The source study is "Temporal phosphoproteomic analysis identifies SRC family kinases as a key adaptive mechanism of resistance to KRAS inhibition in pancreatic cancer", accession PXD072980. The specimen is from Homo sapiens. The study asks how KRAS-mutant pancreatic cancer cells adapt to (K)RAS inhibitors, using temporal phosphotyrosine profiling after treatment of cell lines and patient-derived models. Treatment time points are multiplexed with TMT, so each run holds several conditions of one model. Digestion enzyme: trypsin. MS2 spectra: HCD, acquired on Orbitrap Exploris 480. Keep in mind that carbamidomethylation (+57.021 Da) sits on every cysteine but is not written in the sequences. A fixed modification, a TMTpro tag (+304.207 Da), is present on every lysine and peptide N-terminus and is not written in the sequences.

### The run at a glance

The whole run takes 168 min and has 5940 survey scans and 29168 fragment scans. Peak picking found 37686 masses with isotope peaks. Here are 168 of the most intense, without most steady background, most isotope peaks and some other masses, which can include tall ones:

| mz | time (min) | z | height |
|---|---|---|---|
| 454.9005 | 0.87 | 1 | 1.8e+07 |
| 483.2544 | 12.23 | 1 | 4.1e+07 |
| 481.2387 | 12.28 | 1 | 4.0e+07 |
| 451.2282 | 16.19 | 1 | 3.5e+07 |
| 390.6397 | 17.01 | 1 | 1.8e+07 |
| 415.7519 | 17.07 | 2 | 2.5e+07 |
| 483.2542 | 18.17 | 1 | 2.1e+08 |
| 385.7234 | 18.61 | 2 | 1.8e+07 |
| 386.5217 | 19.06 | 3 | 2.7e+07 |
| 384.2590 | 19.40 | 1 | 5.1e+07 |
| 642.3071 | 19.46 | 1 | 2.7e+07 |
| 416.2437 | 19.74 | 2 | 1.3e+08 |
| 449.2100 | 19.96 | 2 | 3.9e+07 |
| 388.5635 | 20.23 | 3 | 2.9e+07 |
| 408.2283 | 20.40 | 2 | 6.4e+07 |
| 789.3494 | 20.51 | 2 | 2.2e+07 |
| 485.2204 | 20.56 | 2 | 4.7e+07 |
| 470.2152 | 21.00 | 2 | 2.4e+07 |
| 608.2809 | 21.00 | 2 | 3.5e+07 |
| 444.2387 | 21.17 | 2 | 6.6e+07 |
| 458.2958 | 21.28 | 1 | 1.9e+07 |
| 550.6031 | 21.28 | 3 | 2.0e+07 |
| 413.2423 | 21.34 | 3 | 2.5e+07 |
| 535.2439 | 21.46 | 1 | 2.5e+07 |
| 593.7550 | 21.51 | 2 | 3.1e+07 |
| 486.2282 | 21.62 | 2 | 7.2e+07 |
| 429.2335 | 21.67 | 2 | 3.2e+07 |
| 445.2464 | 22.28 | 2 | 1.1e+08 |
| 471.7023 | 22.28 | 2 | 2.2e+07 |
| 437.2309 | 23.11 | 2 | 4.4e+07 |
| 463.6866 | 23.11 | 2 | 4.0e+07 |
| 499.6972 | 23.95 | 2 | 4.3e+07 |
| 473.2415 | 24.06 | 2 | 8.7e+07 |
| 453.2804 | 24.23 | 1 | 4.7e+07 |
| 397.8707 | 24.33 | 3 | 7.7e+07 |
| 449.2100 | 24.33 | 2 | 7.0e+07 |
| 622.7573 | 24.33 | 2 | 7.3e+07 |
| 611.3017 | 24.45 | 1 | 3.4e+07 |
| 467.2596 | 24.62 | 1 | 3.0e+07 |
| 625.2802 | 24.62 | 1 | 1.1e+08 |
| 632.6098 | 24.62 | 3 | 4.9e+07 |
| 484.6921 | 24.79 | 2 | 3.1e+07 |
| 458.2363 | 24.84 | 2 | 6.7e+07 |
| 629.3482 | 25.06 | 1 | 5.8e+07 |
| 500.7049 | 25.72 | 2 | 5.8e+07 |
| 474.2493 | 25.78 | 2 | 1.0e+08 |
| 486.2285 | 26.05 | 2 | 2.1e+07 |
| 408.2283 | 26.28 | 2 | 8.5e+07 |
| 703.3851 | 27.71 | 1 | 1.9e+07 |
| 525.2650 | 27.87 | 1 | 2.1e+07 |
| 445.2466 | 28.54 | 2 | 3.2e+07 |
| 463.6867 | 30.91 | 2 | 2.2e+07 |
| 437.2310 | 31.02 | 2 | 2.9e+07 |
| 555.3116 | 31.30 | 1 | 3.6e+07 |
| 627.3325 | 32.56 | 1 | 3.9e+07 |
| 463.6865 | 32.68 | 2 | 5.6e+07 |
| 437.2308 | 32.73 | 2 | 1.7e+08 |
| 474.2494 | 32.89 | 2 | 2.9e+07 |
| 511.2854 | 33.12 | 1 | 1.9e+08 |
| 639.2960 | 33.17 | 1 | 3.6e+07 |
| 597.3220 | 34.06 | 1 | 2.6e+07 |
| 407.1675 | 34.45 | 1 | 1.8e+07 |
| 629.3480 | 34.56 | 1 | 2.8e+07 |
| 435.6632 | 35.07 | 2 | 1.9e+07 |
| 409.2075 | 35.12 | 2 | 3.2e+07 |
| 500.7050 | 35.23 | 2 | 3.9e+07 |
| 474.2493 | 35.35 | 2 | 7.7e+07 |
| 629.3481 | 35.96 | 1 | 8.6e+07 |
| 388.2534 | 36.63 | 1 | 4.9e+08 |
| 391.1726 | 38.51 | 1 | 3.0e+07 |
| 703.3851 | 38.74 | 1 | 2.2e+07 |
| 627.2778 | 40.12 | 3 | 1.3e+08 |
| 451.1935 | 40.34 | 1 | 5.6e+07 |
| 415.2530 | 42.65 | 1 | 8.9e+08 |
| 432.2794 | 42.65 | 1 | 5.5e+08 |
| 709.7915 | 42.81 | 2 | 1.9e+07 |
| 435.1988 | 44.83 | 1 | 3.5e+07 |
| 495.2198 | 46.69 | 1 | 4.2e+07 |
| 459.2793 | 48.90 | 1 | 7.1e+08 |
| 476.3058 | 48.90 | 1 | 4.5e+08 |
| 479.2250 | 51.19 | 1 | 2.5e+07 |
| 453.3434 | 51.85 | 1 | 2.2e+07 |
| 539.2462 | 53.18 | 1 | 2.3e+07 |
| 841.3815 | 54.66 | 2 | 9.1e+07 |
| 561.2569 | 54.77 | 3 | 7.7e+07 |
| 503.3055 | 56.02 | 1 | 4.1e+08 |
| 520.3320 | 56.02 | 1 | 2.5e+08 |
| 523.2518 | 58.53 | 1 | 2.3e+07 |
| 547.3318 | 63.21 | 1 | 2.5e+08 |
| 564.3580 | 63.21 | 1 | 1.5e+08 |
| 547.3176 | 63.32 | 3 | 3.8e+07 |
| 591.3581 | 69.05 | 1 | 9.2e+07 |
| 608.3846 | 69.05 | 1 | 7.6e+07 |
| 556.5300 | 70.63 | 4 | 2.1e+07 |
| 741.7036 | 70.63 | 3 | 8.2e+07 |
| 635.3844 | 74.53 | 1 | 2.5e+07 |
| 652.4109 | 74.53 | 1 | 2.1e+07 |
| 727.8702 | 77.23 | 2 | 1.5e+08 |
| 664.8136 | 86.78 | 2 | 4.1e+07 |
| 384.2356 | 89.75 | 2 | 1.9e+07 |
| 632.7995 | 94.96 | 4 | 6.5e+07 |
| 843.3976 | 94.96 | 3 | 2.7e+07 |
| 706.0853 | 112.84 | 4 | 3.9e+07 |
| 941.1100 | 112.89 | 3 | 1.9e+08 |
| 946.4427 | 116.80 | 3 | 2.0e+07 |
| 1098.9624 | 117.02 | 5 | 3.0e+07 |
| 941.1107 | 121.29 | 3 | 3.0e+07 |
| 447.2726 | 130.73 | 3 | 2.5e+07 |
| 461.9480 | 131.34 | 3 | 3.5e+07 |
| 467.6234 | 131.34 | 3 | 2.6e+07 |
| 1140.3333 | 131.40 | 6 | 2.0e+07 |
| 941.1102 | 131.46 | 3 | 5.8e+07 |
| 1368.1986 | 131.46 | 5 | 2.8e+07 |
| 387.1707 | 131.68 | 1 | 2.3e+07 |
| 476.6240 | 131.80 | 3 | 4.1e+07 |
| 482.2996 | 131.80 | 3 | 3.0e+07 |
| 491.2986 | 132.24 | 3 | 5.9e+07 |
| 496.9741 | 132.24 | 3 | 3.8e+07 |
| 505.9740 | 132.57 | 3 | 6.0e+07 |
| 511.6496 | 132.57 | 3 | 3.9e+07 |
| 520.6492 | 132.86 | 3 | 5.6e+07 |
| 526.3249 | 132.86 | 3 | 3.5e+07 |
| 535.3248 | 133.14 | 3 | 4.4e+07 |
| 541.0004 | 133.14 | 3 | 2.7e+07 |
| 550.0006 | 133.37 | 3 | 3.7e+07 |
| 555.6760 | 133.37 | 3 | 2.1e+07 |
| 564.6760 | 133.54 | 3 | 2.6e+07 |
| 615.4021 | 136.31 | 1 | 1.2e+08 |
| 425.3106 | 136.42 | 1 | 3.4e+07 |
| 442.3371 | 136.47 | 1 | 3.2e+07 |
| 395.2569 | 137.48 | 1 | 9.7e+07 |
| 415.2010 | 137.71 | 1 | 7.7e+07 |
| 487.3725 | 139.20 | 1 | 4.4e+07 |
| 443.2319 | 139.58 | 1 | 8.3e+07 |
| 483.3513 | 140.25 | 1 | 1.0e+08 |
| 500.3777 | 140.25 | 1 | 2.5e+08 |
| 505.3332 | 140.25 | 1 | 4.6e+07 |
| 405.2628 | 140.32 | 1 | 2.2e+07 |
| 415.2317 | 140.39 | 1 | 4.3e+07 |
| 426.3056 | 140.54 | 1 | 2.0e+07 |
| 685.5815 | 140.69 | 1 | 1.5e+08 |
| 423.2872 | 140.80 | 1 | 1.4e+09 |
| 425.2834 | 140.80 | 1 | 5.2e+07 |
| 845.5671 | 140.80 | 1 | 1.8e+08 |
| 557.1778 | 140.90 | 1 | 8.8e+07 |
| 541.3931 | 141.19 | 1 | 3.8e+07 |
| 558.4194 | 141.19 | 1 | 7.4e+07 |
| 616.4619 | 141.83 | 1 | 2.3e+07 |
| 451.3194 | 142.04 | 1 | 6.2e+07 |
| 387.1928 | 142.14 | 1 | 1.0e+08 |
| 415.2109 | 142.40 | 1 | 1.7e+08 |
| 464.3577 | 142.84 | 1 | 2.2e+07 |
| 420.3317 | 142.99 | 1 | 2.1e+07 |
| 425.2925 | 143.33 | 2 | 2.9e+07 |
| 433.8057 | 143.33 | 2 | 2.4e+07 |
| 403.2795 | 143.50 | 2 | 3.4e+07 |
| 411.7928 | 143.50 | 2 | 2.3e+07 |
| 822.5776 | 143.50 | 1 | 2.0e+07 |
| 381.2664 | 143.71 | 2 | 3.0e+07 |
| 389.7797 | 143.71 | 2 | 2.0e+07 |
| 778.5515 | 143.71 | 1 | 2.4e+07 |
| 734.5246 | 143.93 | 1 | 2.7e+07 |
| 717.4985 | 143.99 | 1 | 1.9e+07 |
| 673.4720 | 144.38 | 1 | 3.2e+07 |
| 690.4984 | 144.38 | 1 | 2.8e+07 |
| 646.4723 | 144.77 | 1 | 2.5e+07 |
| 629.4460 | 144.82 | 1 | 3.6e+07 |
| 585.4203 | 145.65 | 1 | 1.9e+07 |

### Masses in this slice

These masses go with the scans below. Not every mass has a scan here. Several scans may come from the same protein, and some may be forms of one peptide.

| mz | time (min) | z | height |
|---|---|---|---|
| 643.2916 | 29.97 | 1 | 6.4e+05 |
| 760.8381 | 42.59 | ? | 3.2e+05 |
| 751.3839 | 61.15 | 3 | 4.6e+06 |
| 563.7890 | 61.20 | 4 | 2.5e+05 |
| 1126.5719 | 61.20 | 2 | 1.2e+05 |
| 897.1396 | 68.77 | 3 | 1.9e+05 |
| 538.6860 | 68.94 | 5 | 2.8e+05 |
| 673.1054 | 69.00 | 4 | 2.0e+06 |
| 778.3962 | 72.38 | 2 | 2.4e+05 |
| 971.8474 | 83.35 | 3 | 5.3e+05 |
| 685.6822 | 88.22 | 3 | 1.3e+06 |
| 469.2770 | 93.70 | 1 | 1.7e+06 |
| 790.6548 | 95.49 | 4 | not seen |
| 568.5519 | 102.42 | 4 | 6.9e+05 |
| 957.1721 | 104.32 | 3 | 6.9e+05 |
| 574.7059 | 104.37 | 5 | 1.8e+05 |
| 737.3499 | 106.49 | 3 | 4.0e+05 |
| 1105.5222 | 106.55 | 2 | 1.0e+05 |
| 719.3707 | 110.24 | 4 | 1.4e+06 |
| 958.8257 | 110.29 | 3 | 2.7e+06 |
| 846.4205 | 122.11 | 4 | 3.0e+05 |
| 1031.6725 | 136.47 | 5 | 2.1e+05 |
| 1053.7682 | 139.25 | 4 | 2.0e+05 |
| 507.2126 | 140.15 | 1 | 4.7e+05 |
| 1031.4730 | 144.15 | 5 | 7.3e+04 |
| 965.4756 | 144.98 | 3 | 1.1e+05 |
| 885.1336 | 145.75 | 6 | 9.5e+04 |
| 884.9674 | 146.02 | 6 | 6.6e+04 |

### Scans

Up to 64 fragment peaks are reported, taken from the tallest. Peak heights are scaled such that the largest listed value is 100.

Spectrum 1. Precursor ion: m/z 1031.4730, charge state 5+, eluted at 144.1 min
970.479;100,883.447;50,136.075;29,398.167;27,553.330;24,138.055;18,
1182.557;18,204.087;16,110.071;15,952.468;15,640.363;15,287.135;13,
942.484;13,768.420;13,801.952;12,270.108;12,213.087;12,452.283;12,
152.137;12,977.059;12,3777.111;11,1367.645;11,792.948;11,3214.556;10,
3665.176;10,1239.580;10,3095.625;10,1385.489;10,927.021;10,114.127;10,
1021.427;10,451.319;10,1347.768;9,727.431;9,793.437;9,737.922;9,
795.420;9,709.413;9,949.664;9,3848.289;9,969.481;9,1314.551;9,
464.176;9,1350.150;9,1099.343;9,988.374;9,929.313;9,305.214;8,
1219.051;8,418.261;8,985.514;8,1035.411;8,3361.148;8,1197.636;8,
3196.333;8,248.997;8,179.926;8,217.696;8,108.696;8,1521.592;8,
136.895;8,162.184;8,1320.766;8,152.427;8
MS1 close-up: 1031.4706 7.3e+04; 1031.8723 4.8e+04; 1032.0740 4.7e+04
Best candidate: FTSQDSPDGQY[+79.9663]ENSEGGWM[+15.9949]EDYDYVHLQGKEEFEK (tentative, 40%) / FTSQDSPDGQYENSEGGWM[+15.9949]EDY[+79.9663]DYVHLQGKEEFEK (speculative, 20%) / FTSQDSPDGQYENSEGGWM[+15.9949]EDYDY[+79.9663]VHLQGKEEFEK (speculative, 15%) / FTSQDSPDGQYENS[+79.9663]EGGWM[+15.9949]EDYDYVHLQGKEEFEK (speculative, 10%)
These differ only in where the modification sits.
Source protein: Breast cancer anti-estrogen resistance protein 1 (BCAR1, P56945)
Ions assigned (first sequence): y1 = 451.32, y3 = 727.43, y5 = 985.51, y6++ = 709.41, y7++ = 737.92, y8++ = 801.95, y10++ = 927.02, b1 = 452.28, b2 = 553.33, b3 = 640.36, b4 = 768.42, b5 = 883.45, b6 = 970.48, b8 = 1182.56, b9 = 1239.58, b10 = 1367.65, y8-H2O++ = 792.95, y8-NH3++ = 793.44, b6-H2O = 952.47, a6 = 942.48, PD internal = 213.09, PDG internal = 270.11, PDGQ internal = 398.17, imm H = 110.07, imm Y = 136.08, whole tag = 305.21

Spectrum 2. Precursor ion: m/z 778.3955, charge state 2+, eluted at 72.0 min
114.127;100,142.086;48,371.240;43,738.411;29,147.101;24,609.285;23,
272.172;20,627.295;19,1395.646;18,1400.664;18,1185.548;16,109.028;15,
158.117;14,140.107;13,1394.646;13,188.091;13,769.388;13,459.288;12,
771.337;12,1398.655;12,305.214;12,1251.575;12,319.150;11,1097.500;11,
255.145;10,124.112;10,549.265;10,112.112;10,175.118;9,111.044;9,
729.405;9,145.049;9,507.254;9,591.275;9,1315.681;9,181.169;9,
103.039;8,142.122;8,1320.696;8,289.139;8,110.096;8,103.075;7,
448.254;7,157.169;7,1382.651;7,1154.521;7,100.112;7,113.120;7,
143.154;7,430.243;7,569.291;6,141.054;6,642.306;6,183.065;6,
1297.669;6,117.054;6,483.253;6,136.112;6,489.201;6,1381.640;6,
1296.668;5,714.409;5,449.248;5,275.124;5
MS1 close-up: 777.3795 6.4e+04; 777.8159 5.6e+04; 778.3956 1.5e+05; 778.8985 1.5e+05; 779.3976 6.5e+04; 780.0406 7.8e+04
Best candidate: PGPGTLY[+79.9663]DVPR (firm, 99%)
Source protein: Breast cancer anti-estrogen resistance protein 1 (BCAR1, P56945)
Ions assigned: y1 = 175.12, y2 = 272.17, y3 = 371.24, y9 = 1097.50, y10 = 1154.52, b2 = 459.29, b5 = 714.41, b8 = 1185.55, y2-NH3 = 255.15, p-H3PO4++ = 729.41, p-H2O++ = 769.39, whole tag = 305.21

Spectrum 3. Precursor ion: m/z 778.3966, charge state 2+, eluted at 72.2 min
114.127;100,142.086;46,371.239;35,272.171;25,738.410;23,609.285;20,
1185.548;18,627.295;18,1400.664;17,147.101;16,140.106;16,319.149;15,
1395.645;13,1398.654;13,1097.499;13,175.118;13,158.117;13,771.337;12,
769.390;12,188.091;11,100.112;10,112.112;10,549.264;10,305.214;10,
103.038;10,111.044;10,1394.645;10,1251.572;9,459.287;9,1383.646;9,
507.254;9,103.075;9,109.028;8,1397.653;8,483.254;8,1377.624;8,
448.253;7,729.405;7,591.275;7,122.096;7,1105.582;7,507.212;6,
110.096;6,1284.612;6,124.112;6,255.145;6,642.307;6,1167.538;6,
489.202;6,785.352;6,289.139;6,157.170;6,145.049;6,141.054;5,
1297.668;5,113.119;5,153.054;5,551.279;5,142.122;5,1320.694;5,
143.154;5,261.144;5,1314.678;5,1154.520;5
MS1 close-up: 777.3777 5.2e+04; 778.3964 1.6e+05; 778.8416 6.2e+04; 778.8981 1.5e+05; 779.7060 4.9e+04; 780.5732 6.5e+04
Same precursor as scan 2 and at about the same time. Shared peaks include scan 2's b2, b8, y1, y2, y3, y9 and y10.
Best candidate: PGPGTLY[+79.9663]DVPR (firm, 99%)
Source protein: Breast cancer anti-estrogen resistance protein 1 (BCAR1, P56945)
Ions assigned: y1 = 175.12, y2 = 272.17, y3 = 371.24, y9 = 1097.50, y10 = 1154.52, b2 = 459.29, b8 = 1185.55, b9 = 1284.61, y2-NH3 = 255.15, b8-H2O = 1167.54, p-H3PO4++ = 729.41, p-H2O++ = 769.39, whole tag = 305.21

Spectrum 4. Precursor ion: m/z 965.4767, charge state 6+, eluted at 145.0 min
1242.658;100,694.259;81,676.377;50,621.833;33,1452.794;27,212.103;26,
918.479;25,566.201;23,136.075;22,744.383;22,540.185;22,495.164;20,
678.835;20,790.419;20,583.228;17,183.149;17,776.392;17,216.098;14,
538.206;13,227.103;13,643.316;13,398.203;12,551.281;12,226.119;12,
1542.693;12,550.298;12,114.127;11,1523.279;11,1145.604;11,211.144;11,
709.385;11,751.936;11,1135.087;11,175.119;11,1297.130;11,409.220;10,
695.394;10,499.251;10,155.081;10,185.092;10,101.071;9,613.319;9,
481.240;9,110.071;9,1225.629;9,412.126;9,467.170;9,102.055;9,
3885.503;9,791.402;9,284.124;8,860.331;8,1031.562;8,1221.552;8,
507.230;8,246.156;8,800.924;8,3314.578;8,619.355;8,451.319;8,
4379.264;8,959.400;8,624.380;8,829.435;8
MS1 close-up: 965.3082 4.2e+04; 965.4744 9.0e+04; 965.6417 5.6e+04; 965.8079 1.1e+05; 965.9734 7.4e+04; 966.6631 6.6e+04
Best candidate: no reliable match

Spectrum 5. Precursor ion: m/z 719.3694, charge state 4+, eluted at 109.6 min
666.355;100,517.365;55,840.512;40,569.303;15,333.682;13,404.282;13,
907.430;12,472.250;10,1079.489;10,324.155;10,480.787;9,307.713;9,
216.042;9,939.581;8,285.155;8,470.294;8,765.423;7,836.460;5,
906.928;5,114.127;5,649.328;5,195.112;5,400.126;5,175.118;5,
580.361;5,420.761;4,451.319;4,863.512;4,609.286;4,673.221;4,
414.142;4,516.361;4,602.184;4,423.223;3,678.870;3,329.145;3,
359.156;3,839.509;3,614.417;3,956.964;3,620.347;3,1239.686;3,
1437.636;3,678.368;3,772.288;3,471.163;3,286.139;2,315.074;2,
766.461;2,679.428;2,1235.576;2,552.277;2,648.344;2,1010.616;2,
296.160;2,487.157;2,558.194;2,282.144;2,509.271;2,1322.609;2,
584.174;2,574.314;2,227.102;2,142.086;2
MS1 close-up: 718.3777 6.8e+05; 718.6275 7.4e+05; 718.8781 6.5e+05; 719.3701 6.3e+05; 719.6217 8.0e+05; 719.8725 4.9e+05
Best candidate: VLPPEVADGGVVDSGVY[+79.9663]AVPPPAER (firm, 99%)
Source protein: Breast cancer anti-estrogen resistance protein 1 (BCAR1, P56945)
Ions assigned: y1 = 175.12, y4 = 472.25, y5 = 569.30, y5++ = 285.16, y6 = 666.36, y6++ = 333.68, y7 = 765.42, y8 = 836.46, y9 = 1079.49, y11 = 1235.58, y12 = 1322.61, y13 = 1437.64, b1 = 404.28, b2 = 517.37, b3 = 614.42, b5 = 840.51, b6 = 939.58, b7 = 1010.62, b10 = 1239.69, y5-NH3 = 552.28, y6-H2O = 648.34, y6-NH3 = 649.33, y11-H2O++ = 609.29, PP internal = 195.11, PE internal = 227.10, VAD internal = 286.14, Y[+79.9663]A internal = 315.07, PPE internal = 324.16, DGGV internal = 329.15, VDSG internal = 359.16, GVY[+79.9663] internal = 400.13, VY[+79.9663]A internal = 414.14, PPEV internal = 423.22, GVY[+79.9663]A internal = 471.16, SGVY[+79.9663] internal = 487.16, imm Y(ph) = 216.04

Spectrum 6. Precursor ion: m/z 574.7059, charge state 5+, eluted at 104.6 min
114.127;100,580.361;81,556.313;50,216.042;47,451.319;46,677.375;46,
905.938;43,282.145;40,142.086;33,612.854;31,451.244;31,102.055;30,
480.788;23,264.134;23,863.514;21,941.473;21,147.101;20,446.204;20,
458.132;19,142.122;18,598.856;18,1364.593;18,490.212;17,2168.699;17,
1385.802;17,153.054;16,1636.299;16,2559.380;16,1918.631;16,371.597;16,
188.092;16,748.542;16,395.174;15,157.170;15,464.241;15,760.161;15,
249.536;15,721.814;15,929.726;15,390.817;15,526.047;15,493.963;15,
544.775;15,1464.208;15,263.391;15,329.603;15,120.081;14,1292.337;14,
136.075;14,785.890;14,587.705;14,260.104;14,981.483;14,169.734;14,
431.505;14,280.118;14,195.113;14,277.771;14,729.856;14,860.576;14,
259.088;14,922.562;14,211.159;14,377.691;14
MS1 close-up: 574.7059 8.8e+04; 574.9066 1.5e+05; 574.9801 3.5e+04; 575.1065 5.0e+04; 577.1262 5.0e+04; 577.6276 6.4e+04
Best candidate: GPNGRDPLLEVY[+79.9663]DVPPSVEK (good, 90%)
Source protein: Breast cancer anti-estrogen resistance protein 1 (BCAR1, P56945)
Ions assigned: y1 = 451.32, y2 = 580.36, y5 = 863.51, y6++ = 480.79, b6++ = 451.24, b8++ = 556.31, b9++ = 612.85, b10++ = 677.38, b13++ = 905.94, PPS-H2O internal = 264.13, PPS internal = 282.15, VY[+79.9663]D internal = 458.13, imm E = 102.06, imm Y = 136.08, imm Y(ph) = 216.04

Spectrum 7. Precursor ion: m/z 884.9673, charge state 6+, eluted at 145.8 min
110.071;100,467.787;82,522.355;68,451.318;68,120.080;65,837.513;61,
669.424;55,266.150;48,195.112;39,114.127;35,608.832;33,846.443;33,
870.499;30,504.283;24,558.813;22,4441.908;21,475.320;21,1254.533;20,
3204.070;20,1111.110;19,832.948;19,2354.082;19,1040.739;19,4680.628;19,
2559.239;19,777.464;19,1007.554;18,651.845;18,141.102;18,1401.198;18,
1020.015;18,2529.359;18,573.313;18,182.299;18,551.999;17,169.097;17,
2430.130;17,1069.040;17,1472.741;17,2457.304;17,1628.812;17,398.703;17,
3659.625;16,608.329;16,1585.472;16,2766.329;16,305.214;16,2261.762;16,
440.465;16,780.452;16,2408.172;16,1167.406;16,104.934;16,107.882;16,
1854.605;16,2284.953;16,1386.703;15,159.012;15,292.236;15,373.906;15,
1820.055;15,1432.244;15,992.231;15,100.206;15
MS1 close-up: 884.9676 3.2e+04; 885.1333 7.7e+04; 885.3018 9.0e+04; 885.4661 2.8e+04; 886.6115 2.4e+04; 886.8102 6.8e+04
Best candidate: GLPPSNHHAVYDVPPSVSKDVPDGPLLREETY[+79.9663]DVPPAFAK selected as M+1 (fair, 75%) / GLPPSNHHAVY[+79.9663]DVPPSVSKDVPDGPLLREETYDVPPAFAK selected as M+1 (speculative, 5%)
These differ only in where the modification sits.
Source protein: Breast cancer anti-estrogen resistance protein 1 (BCAR1, P56945)
Ions assigned (first sequence): y1 = 451.32, y2 = 522.36, y5 = 837.51, y6++ = 467.79, b2 = 475.32, b4 = 669.42, b6 = 870.50, b7 = 1007.55, b7++ = 504.28, b9++ = 608.33, b13++ = 846.44, PPA internal = 266.15, imm H = 110.07, imm F = 120.08, whole tag = 305.21, b9++ isotope = 608.83

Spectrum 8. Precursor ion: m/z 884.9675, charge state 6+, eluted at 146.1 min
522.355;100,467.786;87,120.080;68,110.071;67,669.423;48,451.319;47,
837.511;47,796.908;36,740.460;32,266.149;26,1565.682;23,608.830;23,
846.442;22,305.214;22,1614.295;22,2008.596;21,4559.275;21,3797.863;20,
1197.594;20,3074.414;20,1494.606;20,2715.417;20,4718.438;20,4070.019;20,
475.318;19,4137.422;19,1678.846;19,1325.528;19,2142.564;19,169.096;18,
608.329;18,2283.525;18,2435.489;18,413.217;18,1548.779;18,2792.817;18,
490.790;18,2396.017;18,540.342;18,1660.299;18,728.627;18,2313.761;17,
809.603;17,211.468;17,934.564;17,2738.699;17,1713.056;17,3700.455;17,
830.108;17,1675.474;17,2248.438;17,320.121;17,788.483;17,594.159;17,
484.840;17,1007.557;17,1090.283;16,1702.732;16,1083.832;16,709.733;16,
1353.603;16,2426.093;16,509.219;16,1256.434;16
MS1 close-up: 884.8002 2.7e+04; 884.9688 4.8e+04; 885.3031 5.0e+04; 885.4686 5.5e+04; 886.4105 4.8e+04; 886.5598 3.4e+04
Best candidate: GLPPSNHHAVYDVPPSVSKDVPDGPLLREETY[+79.9663]DVPPAFAK selected as M+1 (fair, 80%)
Source protein: Breast cancer anti-estrogen resistance protein 1 (BCAR1, P56945), if the peptide is right
Ions assigned: y1 = 451.32, y2 = 522.36, y4 = 740.46, y5 = 837.51, y6 = 934.56, y6++ = 467.79, b2 = 475.32, b4 = 669.42, b7 = 1007.56, b9++ = 608.33, b12++ = 796.91, b13++ = 846.44, PA internal = 169.10, PPA internal = 266.15, PPAF internal = 413.22, imm H = 110.07, imm F = 120.08, whole tag = 305.21, b9++ isotope = 608.83

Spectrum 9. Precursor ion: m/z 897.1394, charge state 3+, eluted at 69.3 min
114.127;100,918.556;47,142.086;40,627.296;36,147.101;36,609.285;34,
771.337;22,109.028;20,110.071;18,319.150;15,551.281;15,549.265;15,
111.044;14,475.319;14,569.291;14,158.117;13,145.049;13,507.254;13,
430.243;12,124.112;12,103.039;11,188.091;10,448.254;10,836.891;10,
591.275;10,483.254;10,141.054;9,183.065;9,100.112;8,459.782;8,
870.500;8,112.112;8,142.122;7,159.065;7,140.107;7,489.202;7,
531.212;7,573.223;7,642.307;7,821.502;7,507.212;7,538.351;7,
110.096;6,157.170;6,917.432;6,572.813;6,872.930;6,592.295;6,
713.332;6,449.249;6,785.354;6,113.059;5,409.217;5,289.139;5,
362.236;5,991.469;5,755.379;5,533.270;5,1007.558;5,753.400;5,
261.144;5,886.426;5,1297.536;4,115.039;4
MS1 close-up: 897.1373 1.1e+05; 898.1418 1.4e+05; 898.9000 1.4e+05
Best candidate: GLPPSNHHAVY[+79.9663]DVPPSVSK (firm, 99%)
Source protein: Breast cancer anti-estrogen resistance protein 1 (BCAR1, P56945)
Ions assigned: y2 = 538.35, y5 = 821.50, y6 = 918.56, y6++ = 459.78, b1 = 362.24, b2 = 475.32, b6 = 870.50, b7 = 1007.56, b8++ = 572.81, b12++ = 836.89, b13++ = 886.43, imm H = 110.07

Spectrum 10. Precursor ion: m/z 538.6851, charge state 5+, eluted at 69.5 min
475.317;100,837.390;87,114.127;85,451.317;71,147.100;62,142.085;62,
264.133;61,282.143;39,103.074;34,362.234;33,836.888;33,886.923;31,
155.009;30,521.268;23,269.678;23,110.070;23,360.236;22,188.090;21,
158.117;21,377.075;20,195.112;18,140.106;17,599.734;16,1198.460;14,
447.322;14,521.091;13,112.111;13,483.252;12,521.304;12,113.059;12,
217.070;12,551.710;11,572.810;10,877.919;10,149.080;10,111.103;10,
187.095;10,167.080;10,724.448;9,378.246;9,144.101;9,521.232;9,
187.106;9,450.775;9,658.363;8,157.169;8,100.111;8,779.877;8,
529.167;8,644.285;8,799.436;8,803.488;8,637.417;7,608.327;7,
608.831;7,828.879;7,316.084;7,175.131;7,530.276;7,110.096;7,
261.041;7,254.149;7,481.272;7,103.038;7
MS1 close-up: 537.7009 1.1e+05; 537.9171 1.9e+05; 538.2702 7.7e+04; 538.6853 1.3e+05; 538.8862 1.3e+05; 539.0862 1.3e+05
Same neutral mass as scan 9, in a different charge state and at about the same time. The peaks in common include scan 9's b1, b2, b8++ and b12++.
Best candidate: GLPPSNHHAVY[+79.9663]DVPPSVSK (firm, 99%)
Source protein: Breast cancer anti-estrogen resistance protein 1 (BCAR1, P56945)
Ions assigned: y1 = 451.32, y2++ = 269.68, y3 = 637.42, y4 = 724.45, b1 = 362.23, b2 = 475.32, b8++ = 572.81, b9++ = 608.33, b12++ = 836.89, y5-H2O = 803.49, y6-H2O++ = 450.78, a2 = 447.32, PPS-H2O internal = 264.13, PPS internal = 282.14, AVY[+79.9663]D internal = 529.17, PSNHHA internal = 644.29, imm H = 110.07, b9++ isotope = 608.83

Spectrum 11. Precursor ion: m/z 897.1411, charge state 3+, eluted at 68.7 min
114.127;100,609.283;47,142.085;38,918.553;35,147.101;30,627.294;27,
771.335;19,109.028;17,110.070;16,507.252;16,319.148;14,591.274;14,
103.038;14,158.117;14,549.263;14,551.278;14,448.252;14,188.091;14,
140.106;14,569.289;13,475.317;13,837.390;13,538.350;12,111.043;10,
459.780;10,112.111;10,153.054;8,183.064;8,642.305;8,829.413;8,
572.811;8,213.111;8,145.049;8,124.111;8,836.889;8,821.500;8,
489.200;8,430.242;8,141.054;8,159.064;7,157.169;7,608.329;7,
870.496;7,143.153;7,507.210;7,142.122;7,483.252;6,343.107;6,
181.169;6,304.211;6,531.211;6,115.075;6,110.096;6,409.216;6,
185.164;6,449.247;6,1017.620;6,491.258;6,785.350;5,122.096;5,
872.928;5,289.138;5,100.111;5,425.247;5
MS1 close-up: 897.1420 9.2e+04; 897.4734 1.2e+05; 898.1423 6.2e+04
Same precursor as scan 9. Recurring here: scan 9's b2, b6, b8++, b12++, y2, y5, y6 and y6++.
Best candidate: GLPPSNHHAVY[+79.9663]DVPPSVSK (good, 90%)
Source protein: Breast cancer anti-estrogen resistance protein 1 (BCAR1, P56945)
Ions assigned: y2 = 538.35, y5 = 821.50, y6 = 918.55, y6++ = 459.78, y7 = 1017.62, b2 = 475.32, b6 = 870.50, b8++ = 572.81, b9++ = 608.33, b12++ = 836.89, imm H = 110.07, b12++ isotope = 837.39

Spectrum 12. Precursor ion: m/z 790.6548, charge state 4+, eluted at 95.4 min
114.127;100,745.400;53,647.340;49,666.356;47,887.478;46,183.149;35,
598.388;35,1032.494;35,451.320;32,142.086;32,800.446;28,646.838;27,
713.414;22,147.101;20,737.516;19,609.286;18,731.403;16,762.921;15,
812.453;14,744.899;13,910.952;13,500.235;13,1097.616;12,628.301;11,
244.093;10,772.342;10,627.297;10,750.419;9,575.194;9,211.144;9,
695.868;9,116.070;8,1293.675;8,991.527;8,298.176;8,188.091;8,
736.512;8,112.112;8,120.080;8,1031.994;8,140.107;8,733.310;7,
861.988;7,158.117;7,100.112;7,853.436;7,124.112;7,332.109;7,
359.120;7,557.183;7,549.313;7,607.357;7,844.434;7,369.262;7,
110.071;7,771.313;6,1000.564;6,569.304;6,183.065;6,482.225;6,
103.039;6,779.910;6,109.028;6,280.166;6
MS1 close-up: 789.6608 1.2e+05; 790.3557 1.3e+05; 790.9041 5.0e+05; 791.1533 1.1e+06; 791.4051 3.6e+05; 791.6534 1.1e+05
Best candidate: ERVLPPEVADGGVVDSGVY[+79.9663]AVPPPAER (tentative, 60%)
Source protein: Breast cancer anti-estrogen resistance protein 1 (BCAR1, P56945), if the peptide is right
Ions assigned: y5 = 569.30, y6 = 666.36, b12++ = 762.92, b13++ = 812.45, b14++ = 861.99, b17++ = 991.53, y11-H2O++ = 609.29

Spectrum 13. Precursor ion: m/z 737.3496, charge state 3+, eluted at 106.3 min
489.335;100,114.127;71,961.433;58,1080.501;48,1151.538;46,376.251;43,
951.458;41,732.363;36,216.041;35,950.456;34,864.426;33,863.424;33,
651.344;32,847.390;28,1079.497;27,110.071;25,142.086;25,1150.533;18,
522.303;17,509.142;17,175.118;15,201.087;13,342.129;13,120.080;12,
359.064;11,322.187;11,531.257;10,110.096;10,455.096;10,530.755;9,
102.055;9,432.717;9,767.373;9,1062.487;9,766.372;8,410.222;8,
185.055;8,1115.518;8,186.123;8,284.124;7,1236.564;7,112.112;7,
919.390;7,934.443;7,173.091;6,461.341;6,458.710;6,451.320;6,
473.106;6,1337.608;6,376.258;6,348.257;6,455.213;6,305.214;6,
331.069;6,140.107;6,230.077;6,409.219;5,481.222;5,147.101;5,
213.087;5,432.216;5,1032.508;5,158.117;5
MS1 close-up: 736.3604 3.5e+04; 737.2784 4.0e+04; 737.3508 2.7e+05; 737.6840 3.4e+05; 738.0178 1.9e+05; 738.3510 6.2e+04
Best candidate: ALY[+79.9663]DNVAESPDELSFR (firm, 99%)
Source protein: Breast cancer anti-estrogen resistance protein 1 (BCAR1, P56945)
Ions assigned: y1 = 175.12, y2 = 322.19, y3 = 409.22, y4 = 522.30, y5 = 651.34, y6 = 766.37, y7 = 863.42, y7++ = 432.22, y8 = 950.46, y9 = 1079.50, y10 = 1150.53, b1 = 376.25, b2 = 489.34, b3 = 732.36, b4 = 847.39, b5 = 961.43, a1 = 348.26, a2 = 461.34, AE-CO internal = 173.09, AE internal = 201.09, PD internal = 213.09, DN internal = 230.08, Y[+79.9663]D-CO internal = 331.07, PDE internal = 342.13, Y[+79.9663]D internal = 359.06, PDEL internal = 455.21, Y[+79.9663]DN internal = 473.11, imm E = 102.06, imm F = 120.08, imm Y(ph) = 216.04, whole tag = 305.21, y7 isotope = 864.43

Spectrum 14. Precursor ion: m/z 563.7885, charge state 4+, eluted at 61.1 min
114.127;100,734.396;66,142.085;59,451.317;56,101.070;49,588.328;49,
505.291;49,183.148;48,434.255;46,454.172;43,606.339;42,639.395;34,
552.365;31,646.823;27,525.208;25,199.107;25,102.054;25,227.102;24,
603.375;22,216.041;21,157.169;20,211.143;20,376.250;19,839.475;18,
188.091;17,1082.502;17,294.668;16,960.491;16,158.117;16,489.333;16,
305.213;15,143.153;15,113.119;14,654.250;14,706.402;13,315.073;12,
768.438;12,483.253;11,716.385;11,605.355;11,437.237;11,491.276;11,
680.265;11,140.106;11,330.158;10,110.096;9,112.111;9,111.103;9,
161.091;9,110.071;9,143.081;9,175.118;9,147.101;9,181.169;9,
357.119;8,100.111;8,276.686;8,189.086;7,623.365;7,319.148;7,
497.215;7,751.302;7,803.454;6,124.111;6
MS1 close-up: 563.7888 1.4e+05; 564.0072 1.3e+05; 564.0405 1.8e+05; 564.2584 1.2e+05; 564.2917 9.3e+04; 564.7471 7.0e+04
Best candidate: EATQPEPIY[+79.9663]AESTK (firm, 99%)
Source protein: Inactive tyrosine-protein kinase PRAG1 (PRAG1, Q86YV5)
Ions assigned: y1 = 451.32, y2 = 552.37, y2++ = 276.69, y3 = 639.40, y4 = 768.44, y5 = 839.48, y6 = 1082.50, y8++ = 646.82, b1 = 434.26, b2 = 505.29, b3 = 606.34, b4 = 734.40, b6 = 960.49, b3-H2O = 588.33, b4-H2O = 716.39, a4 = 706.40, PEPI internal = 437.24, PIY[+79.9663] internal = 454.17, PIY[+79.9663]A internal = 525.21, PIY[+79.9663]AE internal = 654.25, PEPIY[+79.9663] internal = 680.27, PEPIY[+79.9663]A internal = 751.30, imm Q = 101.07, imm E = 102.05, imm Y(ph) = 216.04, whole tag = 305.21

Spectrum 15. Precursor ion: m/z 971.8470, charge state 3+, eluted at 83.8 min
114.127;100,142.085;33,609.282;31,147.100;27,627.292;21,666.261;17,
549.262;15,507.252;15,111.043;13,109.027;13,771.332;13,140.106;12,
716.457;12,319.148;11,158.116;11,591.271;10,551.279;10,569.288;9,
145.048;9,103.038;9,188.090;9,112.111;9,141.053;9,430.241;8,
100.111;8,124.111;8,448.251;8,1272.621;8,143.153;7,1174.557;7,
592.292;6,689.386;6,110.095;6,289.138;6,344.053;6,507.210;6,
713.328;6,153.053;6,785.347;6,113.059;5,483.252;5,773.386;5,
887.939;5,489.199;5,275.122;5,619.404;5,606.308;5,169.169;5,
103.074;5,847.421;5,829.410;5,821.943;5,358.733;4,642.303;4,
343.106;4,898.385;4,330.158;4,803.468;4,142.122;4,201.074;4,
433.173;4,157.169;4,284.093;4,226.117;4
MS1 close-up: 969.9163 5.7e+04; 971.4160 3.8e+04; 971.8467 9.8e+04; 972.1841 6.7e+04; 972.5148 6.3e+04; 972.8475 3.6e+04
Best candidate: AQQGLY[+79.9663]QVPGPSPQFQSPPAK (tentative, 60%)
Source protein: Breast cancer anti-estrogen resistance protein 1 (BCAR1, P56945), if the peptide is right
Ions assigned: y3 = 619.40, y4 = 716.46, y4++ = 358.73, b4 = 689.39, b8 = 1272.62

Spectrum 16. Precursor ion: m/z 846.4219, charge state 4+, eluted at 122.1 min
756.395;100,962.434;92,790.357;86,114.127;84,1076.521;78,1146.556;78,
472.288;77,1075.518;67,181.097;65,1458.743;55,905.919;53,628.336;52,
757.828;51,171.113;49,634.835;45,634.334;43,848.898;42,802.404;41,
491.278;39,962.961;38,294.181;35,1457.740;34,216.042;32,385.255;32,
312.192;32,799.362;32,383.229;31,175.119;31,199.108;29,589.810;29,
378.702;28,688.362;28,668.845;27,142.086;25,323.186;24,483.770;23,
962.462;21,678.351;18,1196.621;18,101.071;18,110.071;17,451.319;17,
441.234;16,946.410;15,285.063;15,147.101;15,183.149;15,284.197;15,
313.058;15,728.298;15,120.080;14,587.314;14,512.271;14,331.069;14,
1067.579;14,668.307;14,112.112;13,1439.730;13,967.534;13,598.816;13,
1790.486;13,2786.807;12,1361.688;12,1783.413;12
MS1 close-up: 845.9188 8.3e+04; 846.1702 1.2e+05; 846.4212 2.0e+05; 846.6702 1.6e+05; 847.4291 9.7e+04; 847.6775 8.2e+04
Best candidate: ADHQPLTEASY[+79.9663]VNLPTIALCNTDSPLR selected as M+2 (fair, 75%) / ADHQPLTEAS[+79.9663]YVNLPTIALCNTDSPLR selected as M+2 (speculative, 20%)
These differ only in where the modification sits.
Source protein: Small ribosomal subunit protein uS2B (RPSA2, A0A8I5KQE6) (or a close relative)
Ions assigned (first sequence): y1 = 175.12, y3 = 385.26, y4 = 472.29, y5 = 587.31, y6 = 688.36, y7 = 802.40, y8 = 962.43, y9 = 1075.52, y10 = 1146.56, y13 = 1457.74, b2 = 491.28, b3 = 628.34, b4 = 756.40, b4++ = 378.70, b6++ = 483.77, b7 = 1067.58, b8 = 1196.62, b8++ = 598.82, b9++ = 634.33, b11++ = 799.36, b12++ = 848.90, b13++ = 905.92, b14++ = 962.46, y13-H2O = 1439.73, b8-H2O++ = 589.81, b10-H2O++ = 668.85, b11-H2O++ = 790.36, PT-CO internal = 171.11, PT-H2O internal = 181.10, PT internal = 199.11, PLT-H2O internal = 294.18, PLT internal = 312.19, SY[+79.9663]-H2O internal = 313.06, SY[+79.9663] internal = 331.07, PTIA internal = 383.23, PLTE internal = 441.23, PLTEA internal = 512.27, imm Q = 101.07, imm H = 110.07, imm Y(ph) = 216.04, b9++ isotope = 634.84, b14++ isotope = 962.96, y9 isotope = 1076.52, y13 isotope = 1458.74

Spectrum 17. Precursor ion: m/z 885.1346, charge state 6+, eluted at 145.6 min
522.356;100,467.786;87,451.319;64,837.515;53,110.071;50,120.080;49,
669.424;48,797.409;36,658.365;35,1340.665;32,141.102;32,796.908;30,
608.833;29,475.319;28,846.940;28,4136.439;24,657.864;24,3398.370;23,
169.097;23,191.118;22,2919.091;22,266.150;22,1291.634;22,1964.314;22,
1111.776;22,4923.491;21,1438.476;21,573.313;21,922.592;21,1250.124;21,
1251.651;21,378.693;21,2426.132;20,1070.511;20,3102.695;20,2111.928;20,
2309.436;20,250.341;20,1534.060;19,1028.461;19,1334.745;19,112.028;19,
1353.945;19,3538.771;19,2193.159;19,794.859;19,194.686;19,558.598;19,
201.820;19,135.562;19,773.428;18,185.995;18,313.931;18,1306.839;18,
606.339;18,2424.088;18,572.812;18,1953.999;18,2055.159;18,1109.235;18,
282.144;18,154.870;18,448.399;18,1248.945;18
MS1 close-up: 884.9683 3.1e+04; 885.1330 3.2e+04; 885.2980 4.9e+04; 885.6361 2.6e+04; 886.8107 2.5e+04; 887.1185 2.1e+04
Best candidate: GLPPSNHHAVYDVPPSVSKDVPDGPLLREETY[+79.9663]DVPPAFAK selected as M+2 (good, 85%)
Source protein: Breast cancer anti-estrogen resistance protein 1 (BCAR1, P56945)
Ions assigned: y1 = 451.32, y2 = 522.36, y5 = 837.52, y6++ = 467.79, y19++ = 1250.12, b2 = 475.32, b4 = 669.42, b8++ = 572.81, b10++ = 657.86, b12++ = 796.91, PPA internal = 266.15, PPS internal = 282.14, imm H = 110.07, imm F = 120.08, b8++ isotope = 573.31, b10++ isotope = 658.37, b12++ isotope = 797.41

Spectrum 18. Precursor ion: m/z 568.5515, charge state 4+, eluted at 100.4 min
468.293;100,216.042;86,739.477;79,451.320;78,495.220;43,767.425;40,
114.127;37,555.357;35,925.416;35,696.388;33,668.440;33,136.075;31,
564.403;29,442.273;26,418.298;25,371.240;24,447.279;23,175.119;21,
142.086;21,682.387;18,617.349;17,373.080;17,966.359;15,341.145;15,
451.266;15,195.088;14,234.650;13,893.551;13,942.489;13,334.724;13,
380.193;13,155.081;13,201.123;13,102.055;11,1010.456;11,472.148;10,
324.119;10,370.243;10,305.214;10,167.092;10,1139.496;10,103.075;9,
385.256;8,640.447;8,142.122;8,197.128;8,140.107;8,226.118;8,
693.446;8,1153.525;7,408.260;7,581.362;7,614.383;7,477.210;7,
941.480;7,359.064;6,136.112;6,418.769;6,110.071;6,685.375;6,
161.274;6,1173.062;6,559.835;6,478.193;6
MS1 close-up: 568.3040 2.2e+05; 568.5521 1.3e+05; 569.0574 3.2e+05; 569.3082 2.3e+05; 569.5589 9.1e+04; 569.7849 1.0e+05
Best candidate: HLLAPGPQDIY[+79.9663]DVPPVR (firm, 99%)
Source protein: Breast cancer anti-estrogen resistance protein 1 (BCAR1, P56945)
Ions assigned: y1 = 175.12, y3 = 371.24, y4 = 468.29, y4++ = 234.65, y6 = 682.39, y7 = 925.42, y9 = 1153.53, b1 = 442.27, b2 = 555.36, b3 = 668.44, b3++ = 334.72, b4 = 739.48, b4++ = 370.24, b5++ = 418.77, b6 = 893.55, b6++ = 447.28, b8++ = 559.84, b9++ = 617.35, y4-NH3 = 451.27, a3 = 640.45, PG internal = 155.08, VP internal = 197.13, PQ internal = 226.12, PQD internal = 341.15, Y[+79.9663]D internal = 359.06, PGPQ internal = 380.19, DIY[+79.9663] internal = 472.15, PGPQD internal = 495.22, imm H = 110.07, imm Y = 136.08, imm Y(ph) = 216.04, whole tag = 305.21

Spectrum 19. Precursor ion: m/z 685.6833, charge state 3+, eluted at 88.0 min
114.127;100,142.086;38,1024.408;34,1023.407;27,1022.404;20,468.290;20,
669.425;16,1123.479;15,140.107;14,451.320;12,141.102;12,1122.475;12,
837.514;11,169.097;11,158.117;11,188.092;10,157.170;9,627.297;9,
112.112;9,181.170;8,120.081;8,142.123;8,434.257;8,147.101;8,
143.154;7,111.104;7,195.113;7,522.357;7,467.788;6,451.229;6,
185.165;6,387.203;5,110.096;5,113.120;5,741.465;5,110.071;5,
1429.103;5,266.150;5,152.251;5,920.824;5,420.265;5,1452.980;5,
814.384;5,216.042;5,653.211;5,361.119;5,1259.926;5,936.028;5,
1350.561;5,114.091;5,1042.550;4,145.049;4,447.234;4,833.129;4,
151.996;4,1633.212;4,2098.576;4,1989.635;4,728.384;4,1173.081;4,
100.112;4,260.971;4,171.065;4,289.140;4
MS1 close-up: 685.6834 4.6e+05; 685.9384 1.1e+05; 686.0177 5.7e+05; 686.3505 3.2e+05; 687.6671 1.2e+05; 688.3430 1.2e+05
Best candidate: EETY[+79.9663]DVPPAFAK (good, 90%)
Source protein: Breast cancer anti-estrogen resistance protein 1 (BCAR1, P56945)
Ions assigned: y1 = 451.32, y2 = 522.36, y3 = 669.43, y5 = 837.51, y6++ = 467.79, b1 = 434.26, b5 = 1022.40, imm F = 120.08, imm Y(ph) = 216.04

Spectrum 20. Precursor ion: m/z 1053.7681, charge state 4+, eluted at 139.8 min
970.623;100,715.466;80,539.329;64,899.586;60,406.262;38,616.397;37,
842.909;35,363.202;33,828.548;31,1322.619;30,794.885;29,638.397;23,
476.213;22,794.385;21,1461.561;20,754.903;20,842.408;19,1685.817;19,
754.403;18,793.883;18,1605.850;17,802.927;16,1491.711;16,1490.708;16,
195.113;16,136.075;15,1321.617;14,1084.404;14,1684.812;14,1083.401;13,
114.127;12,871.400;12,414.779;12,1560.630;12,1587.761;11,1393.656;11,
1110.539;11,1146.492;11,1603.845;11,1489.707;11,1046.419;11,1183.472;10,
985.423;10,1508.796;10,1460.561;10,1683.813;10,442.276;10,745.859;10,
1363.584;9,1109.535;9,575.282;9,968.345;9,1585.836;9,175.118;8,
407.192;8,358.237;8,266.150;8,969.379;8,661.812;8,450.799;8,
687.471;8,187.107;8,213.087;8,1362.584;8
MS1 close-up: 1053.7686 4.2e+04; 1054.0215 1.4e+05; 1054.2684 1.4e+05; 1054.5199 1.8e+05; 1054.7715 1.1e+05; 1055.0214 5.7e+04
Best candidate: TPLVLAAPPPDSPPAEDVY[+79.9663]DVPPPAPDLY[+79.9663]DVPPGLR (fair, 70%) / TPLVLAAPPPDS[+79.9663]PPAEDVYDVPPPAPDLY[+79.9663]DVPPGLR (speculative, 20%)
These differ only in where the modification sits.
Source protein: Breast cancer anti-estrogen resistance protein 1 (BCAR1, P56945)
Ions assigned (first sequence): y1 = 175.12, y4 = 442.28, y5 = 539.33, y6 = 638.40, y9 = 1109.54, y11 = 1321.62, y13 = 1489.71, y14++ = 793.88, y15 = 1683.81, y15++ = 842.41, b1 = 406.26, b3 = 616.40, b4 = 715.47, b5 = 828.55, b6 = 899.59, b7 = 970.62, a4 = 687.47, PP internal = 195.11, PD internal = 213.09, APP internal = 266.15, APPP internal = 363.20, PPPD internal = 407.19, PPPAPD internal = 575.28, imm Y = 136.08, y14++ isotope = 794.39, y14++ 2nd isotope = 794.89, y15++ isotope = 842.91, y9 isotope = 1110.54, y13 isotope = 1490.71, y13 2nd isotope = 1491.71, y15 isotope = 1684.81, y15 2nd isotope = 1685.82

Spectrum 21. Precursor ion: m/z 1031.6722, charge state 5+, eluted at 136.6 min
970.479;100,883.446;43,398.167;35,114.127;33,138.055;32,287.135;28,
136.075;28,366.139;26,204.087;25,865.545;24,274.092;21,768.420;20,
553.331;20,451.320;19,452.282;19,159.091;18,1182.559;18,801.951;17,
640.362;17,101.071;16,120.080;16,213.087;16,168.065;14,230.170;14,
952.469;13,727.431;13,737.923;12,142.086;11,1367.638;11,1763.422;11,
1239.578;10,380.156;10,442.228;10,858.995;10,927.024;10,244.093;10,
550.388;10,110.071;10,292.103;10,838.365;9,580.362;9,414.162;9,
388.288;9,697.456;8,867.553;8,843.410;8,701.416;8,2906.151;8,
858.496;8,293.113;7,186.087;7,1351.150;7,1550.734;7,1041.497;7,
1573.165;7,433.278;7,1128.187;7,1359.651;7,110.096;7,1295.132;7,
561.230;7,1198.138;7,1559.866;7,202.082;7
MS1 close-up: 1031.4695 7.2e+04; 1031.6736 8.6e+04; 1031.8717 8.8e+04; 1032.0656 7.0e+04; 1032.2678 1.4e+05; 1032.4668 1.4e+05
Best candidate: FTSQDSPDGQYENSEGGWM[+15.9949]EDY[+79.9663]DYVHLQGKEEFEK selected as M+1 (speculative, 30%) / FTSQDSPDGQY[+79.9663]ENSEGGWM[+15.9949]EDYDYVHLQGKEEFEK selected as M+1 (speculative, 25%) / FTSQDSPDGQYENSEGGWM[+15.9949]EDYDY[+79.9663]VHLQGKEEFEK selected as M+1 (speculative, 20%) / FTSQDSPDGQYENS[+79.9663]EGGWM[+15.9949]EDYDYVHLQGKEEFEK selected as M+1 (speculative, 10%)
These differ only in where the modification sits.
Source protein: Breast cancer anti-estrogen resistance protein 1 (BCAR1, P56945)
Ions assigned (first sequence): y1 = 451.32, y2 = 580.36, y3 = 727.43, y7++ = 737.92, y8++ = 801.95, y9++ = 858.50, y10++ = 927.02, b1 = 452.28, b2 = 553.33, b3 = 640.36, b4 = 768.42, b5 = 883.45, b6 = 970.48, b8 = 1182.56, b9 = 1239.58, b10 = 1367.64, b6-H2O = 952.47, GQ internal = 186.09, NS internal = 202.08, PD internal = 213.09, QD internal = 244.09, YE internal = 293.11, PDGQ internal = 398.17, PDGQY internal = 561.23, imm Q = 101.07, imm H = 110.07, imm F = 120.08, imm Y = 136.08, imm W = 159.09, y9++ isotope = 859.00

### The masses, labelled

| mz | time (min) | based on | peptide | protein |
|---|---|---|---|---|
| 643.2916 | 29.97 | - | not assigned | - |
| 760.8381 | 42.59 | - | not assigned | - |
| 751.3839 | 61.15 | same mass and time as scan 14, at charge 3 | EATQPEPIY[+79.9663]AESTK | PRAG1 |
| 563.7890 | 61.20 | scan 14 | EATQPEPIY[+79.9663]AESTK | PRAG1 |
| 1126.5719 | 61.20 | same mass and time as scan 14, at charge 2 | EATQPEPIY[+79.9663]AESTK | PRAG1 |
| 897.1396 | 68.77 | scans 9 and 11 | GLPPSNHHAVY[+79.9663]DVPPSVSK | BCAR1 |
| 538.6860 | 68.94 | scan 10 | GLPPSNHHAVY[+79.9663]DVPPSVSK | BCAR1 |
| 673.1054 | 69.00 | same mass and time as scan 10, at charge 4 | GLPPSNHHAVY[+79.9663]DVPPSVSK | BCAR1 |
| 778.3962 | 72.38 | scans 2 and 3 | PGPGTLY[+79.9663]DVPR | BCAR1 |
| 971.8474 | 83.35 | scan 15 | AQQGLY[+79.9663]QVPGPSPQFQSPPAK (uncertain) | BCAR1, if the peptide is right |
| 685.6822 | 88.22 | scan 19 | EETY[+79.9663]DVPPAFAK | BCAR1 |
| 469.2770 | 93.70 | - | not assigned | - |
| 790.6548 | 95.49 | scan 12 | ERVLPPEVADGGVVDSGVY[+79.9663]AVPPPAER (uncertain) | BCAR1, if the peptide is right |
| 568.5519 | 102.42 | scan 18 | HLLAPGPQDIY[+79.9663]DVPPVR | BCAR1 |
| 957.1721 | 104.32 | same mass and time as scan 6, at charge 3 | GPNGRDPLLEVY[+79.9663]DVPPSVEK | BCAR1 |
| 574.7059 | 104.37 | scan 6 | GPNGRDPLLEVY[+79.9663]DVPPSVEK | BCAR1 |
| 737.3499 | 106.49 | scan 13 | ALY[+79.9663]DNVAESPDELSFR | BCAR1 |
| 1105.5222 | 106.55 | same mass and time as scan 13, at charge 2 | ALY[+79.9663]DNVAESPDELSFR | BCAR1 |
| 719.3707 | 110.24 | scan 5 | VLPPEVADGGVVDSGVY[+79.9663]AVPPPAER | BCAR1 |
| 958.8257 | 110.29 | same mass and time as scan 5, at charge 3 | VLPPEVADGGVVDSGVY[+79.9663]AVPPPAER | BCAR1 |
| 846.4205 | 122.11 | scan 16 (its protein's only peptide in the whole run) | ADHQPLTEASY[+79.9663]VNLPTIALCNTDSPLR selected as M+2 (site uncertain) | RPSA2 (or a close relative) (rests on one peptide) |
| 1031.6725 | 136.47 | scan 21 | FTSQDSPDGQYENSEGGWM[+15.9949]EDY[+79.9663]DYVHLQGKEEFEK selected as M+1 (site uncertain) | BCAR1 |
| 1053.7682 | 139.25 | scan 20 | TPLVLAAPPPDSPPAEDVY[+79.9663]DVPPPAPDLY[+79.9663]DVPPGLR (site uncertain) | BCAR1 |
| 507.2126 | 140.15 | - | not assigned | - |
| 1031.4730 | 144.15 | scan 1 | FTSQDSPDGQY[+79.9663]ENSEGGWM[+15.9949]EDYDYVHLQGKEEFEK (site uncertain) | BCAR1 |
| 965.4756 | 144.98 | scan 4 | not assigned | - |
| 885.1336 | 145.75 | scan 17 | GLPPSNHHAVYDVPPSVSKDVPDGPLLREETY[+79.9663]DVPPAFAK selected as M+2 | BCAR1 |
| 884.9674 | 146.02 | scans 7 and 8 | GLPPSNHHAVYDVPPSVSKDVPDGPLLREETY[+79.9663]DVPPAFAK selected as M+1 (uncertain) | BCAR1, if the peptide is right |

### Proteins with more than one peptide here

- Scans 1, 2, 3, 5, 6, 7, 9, 10, 11, 13, 17, 18, 19, 20 and 21: 10 peptides of Breast cancer anti-estrogen resistance protein 1 (BCAR1, P56945). These scans cover residues 10-25, 239-255, 276-335, 344-379, 381-391, 394-418 and 643-677 of its 870 residues. Scans 8, 12 and 15 may belong here too.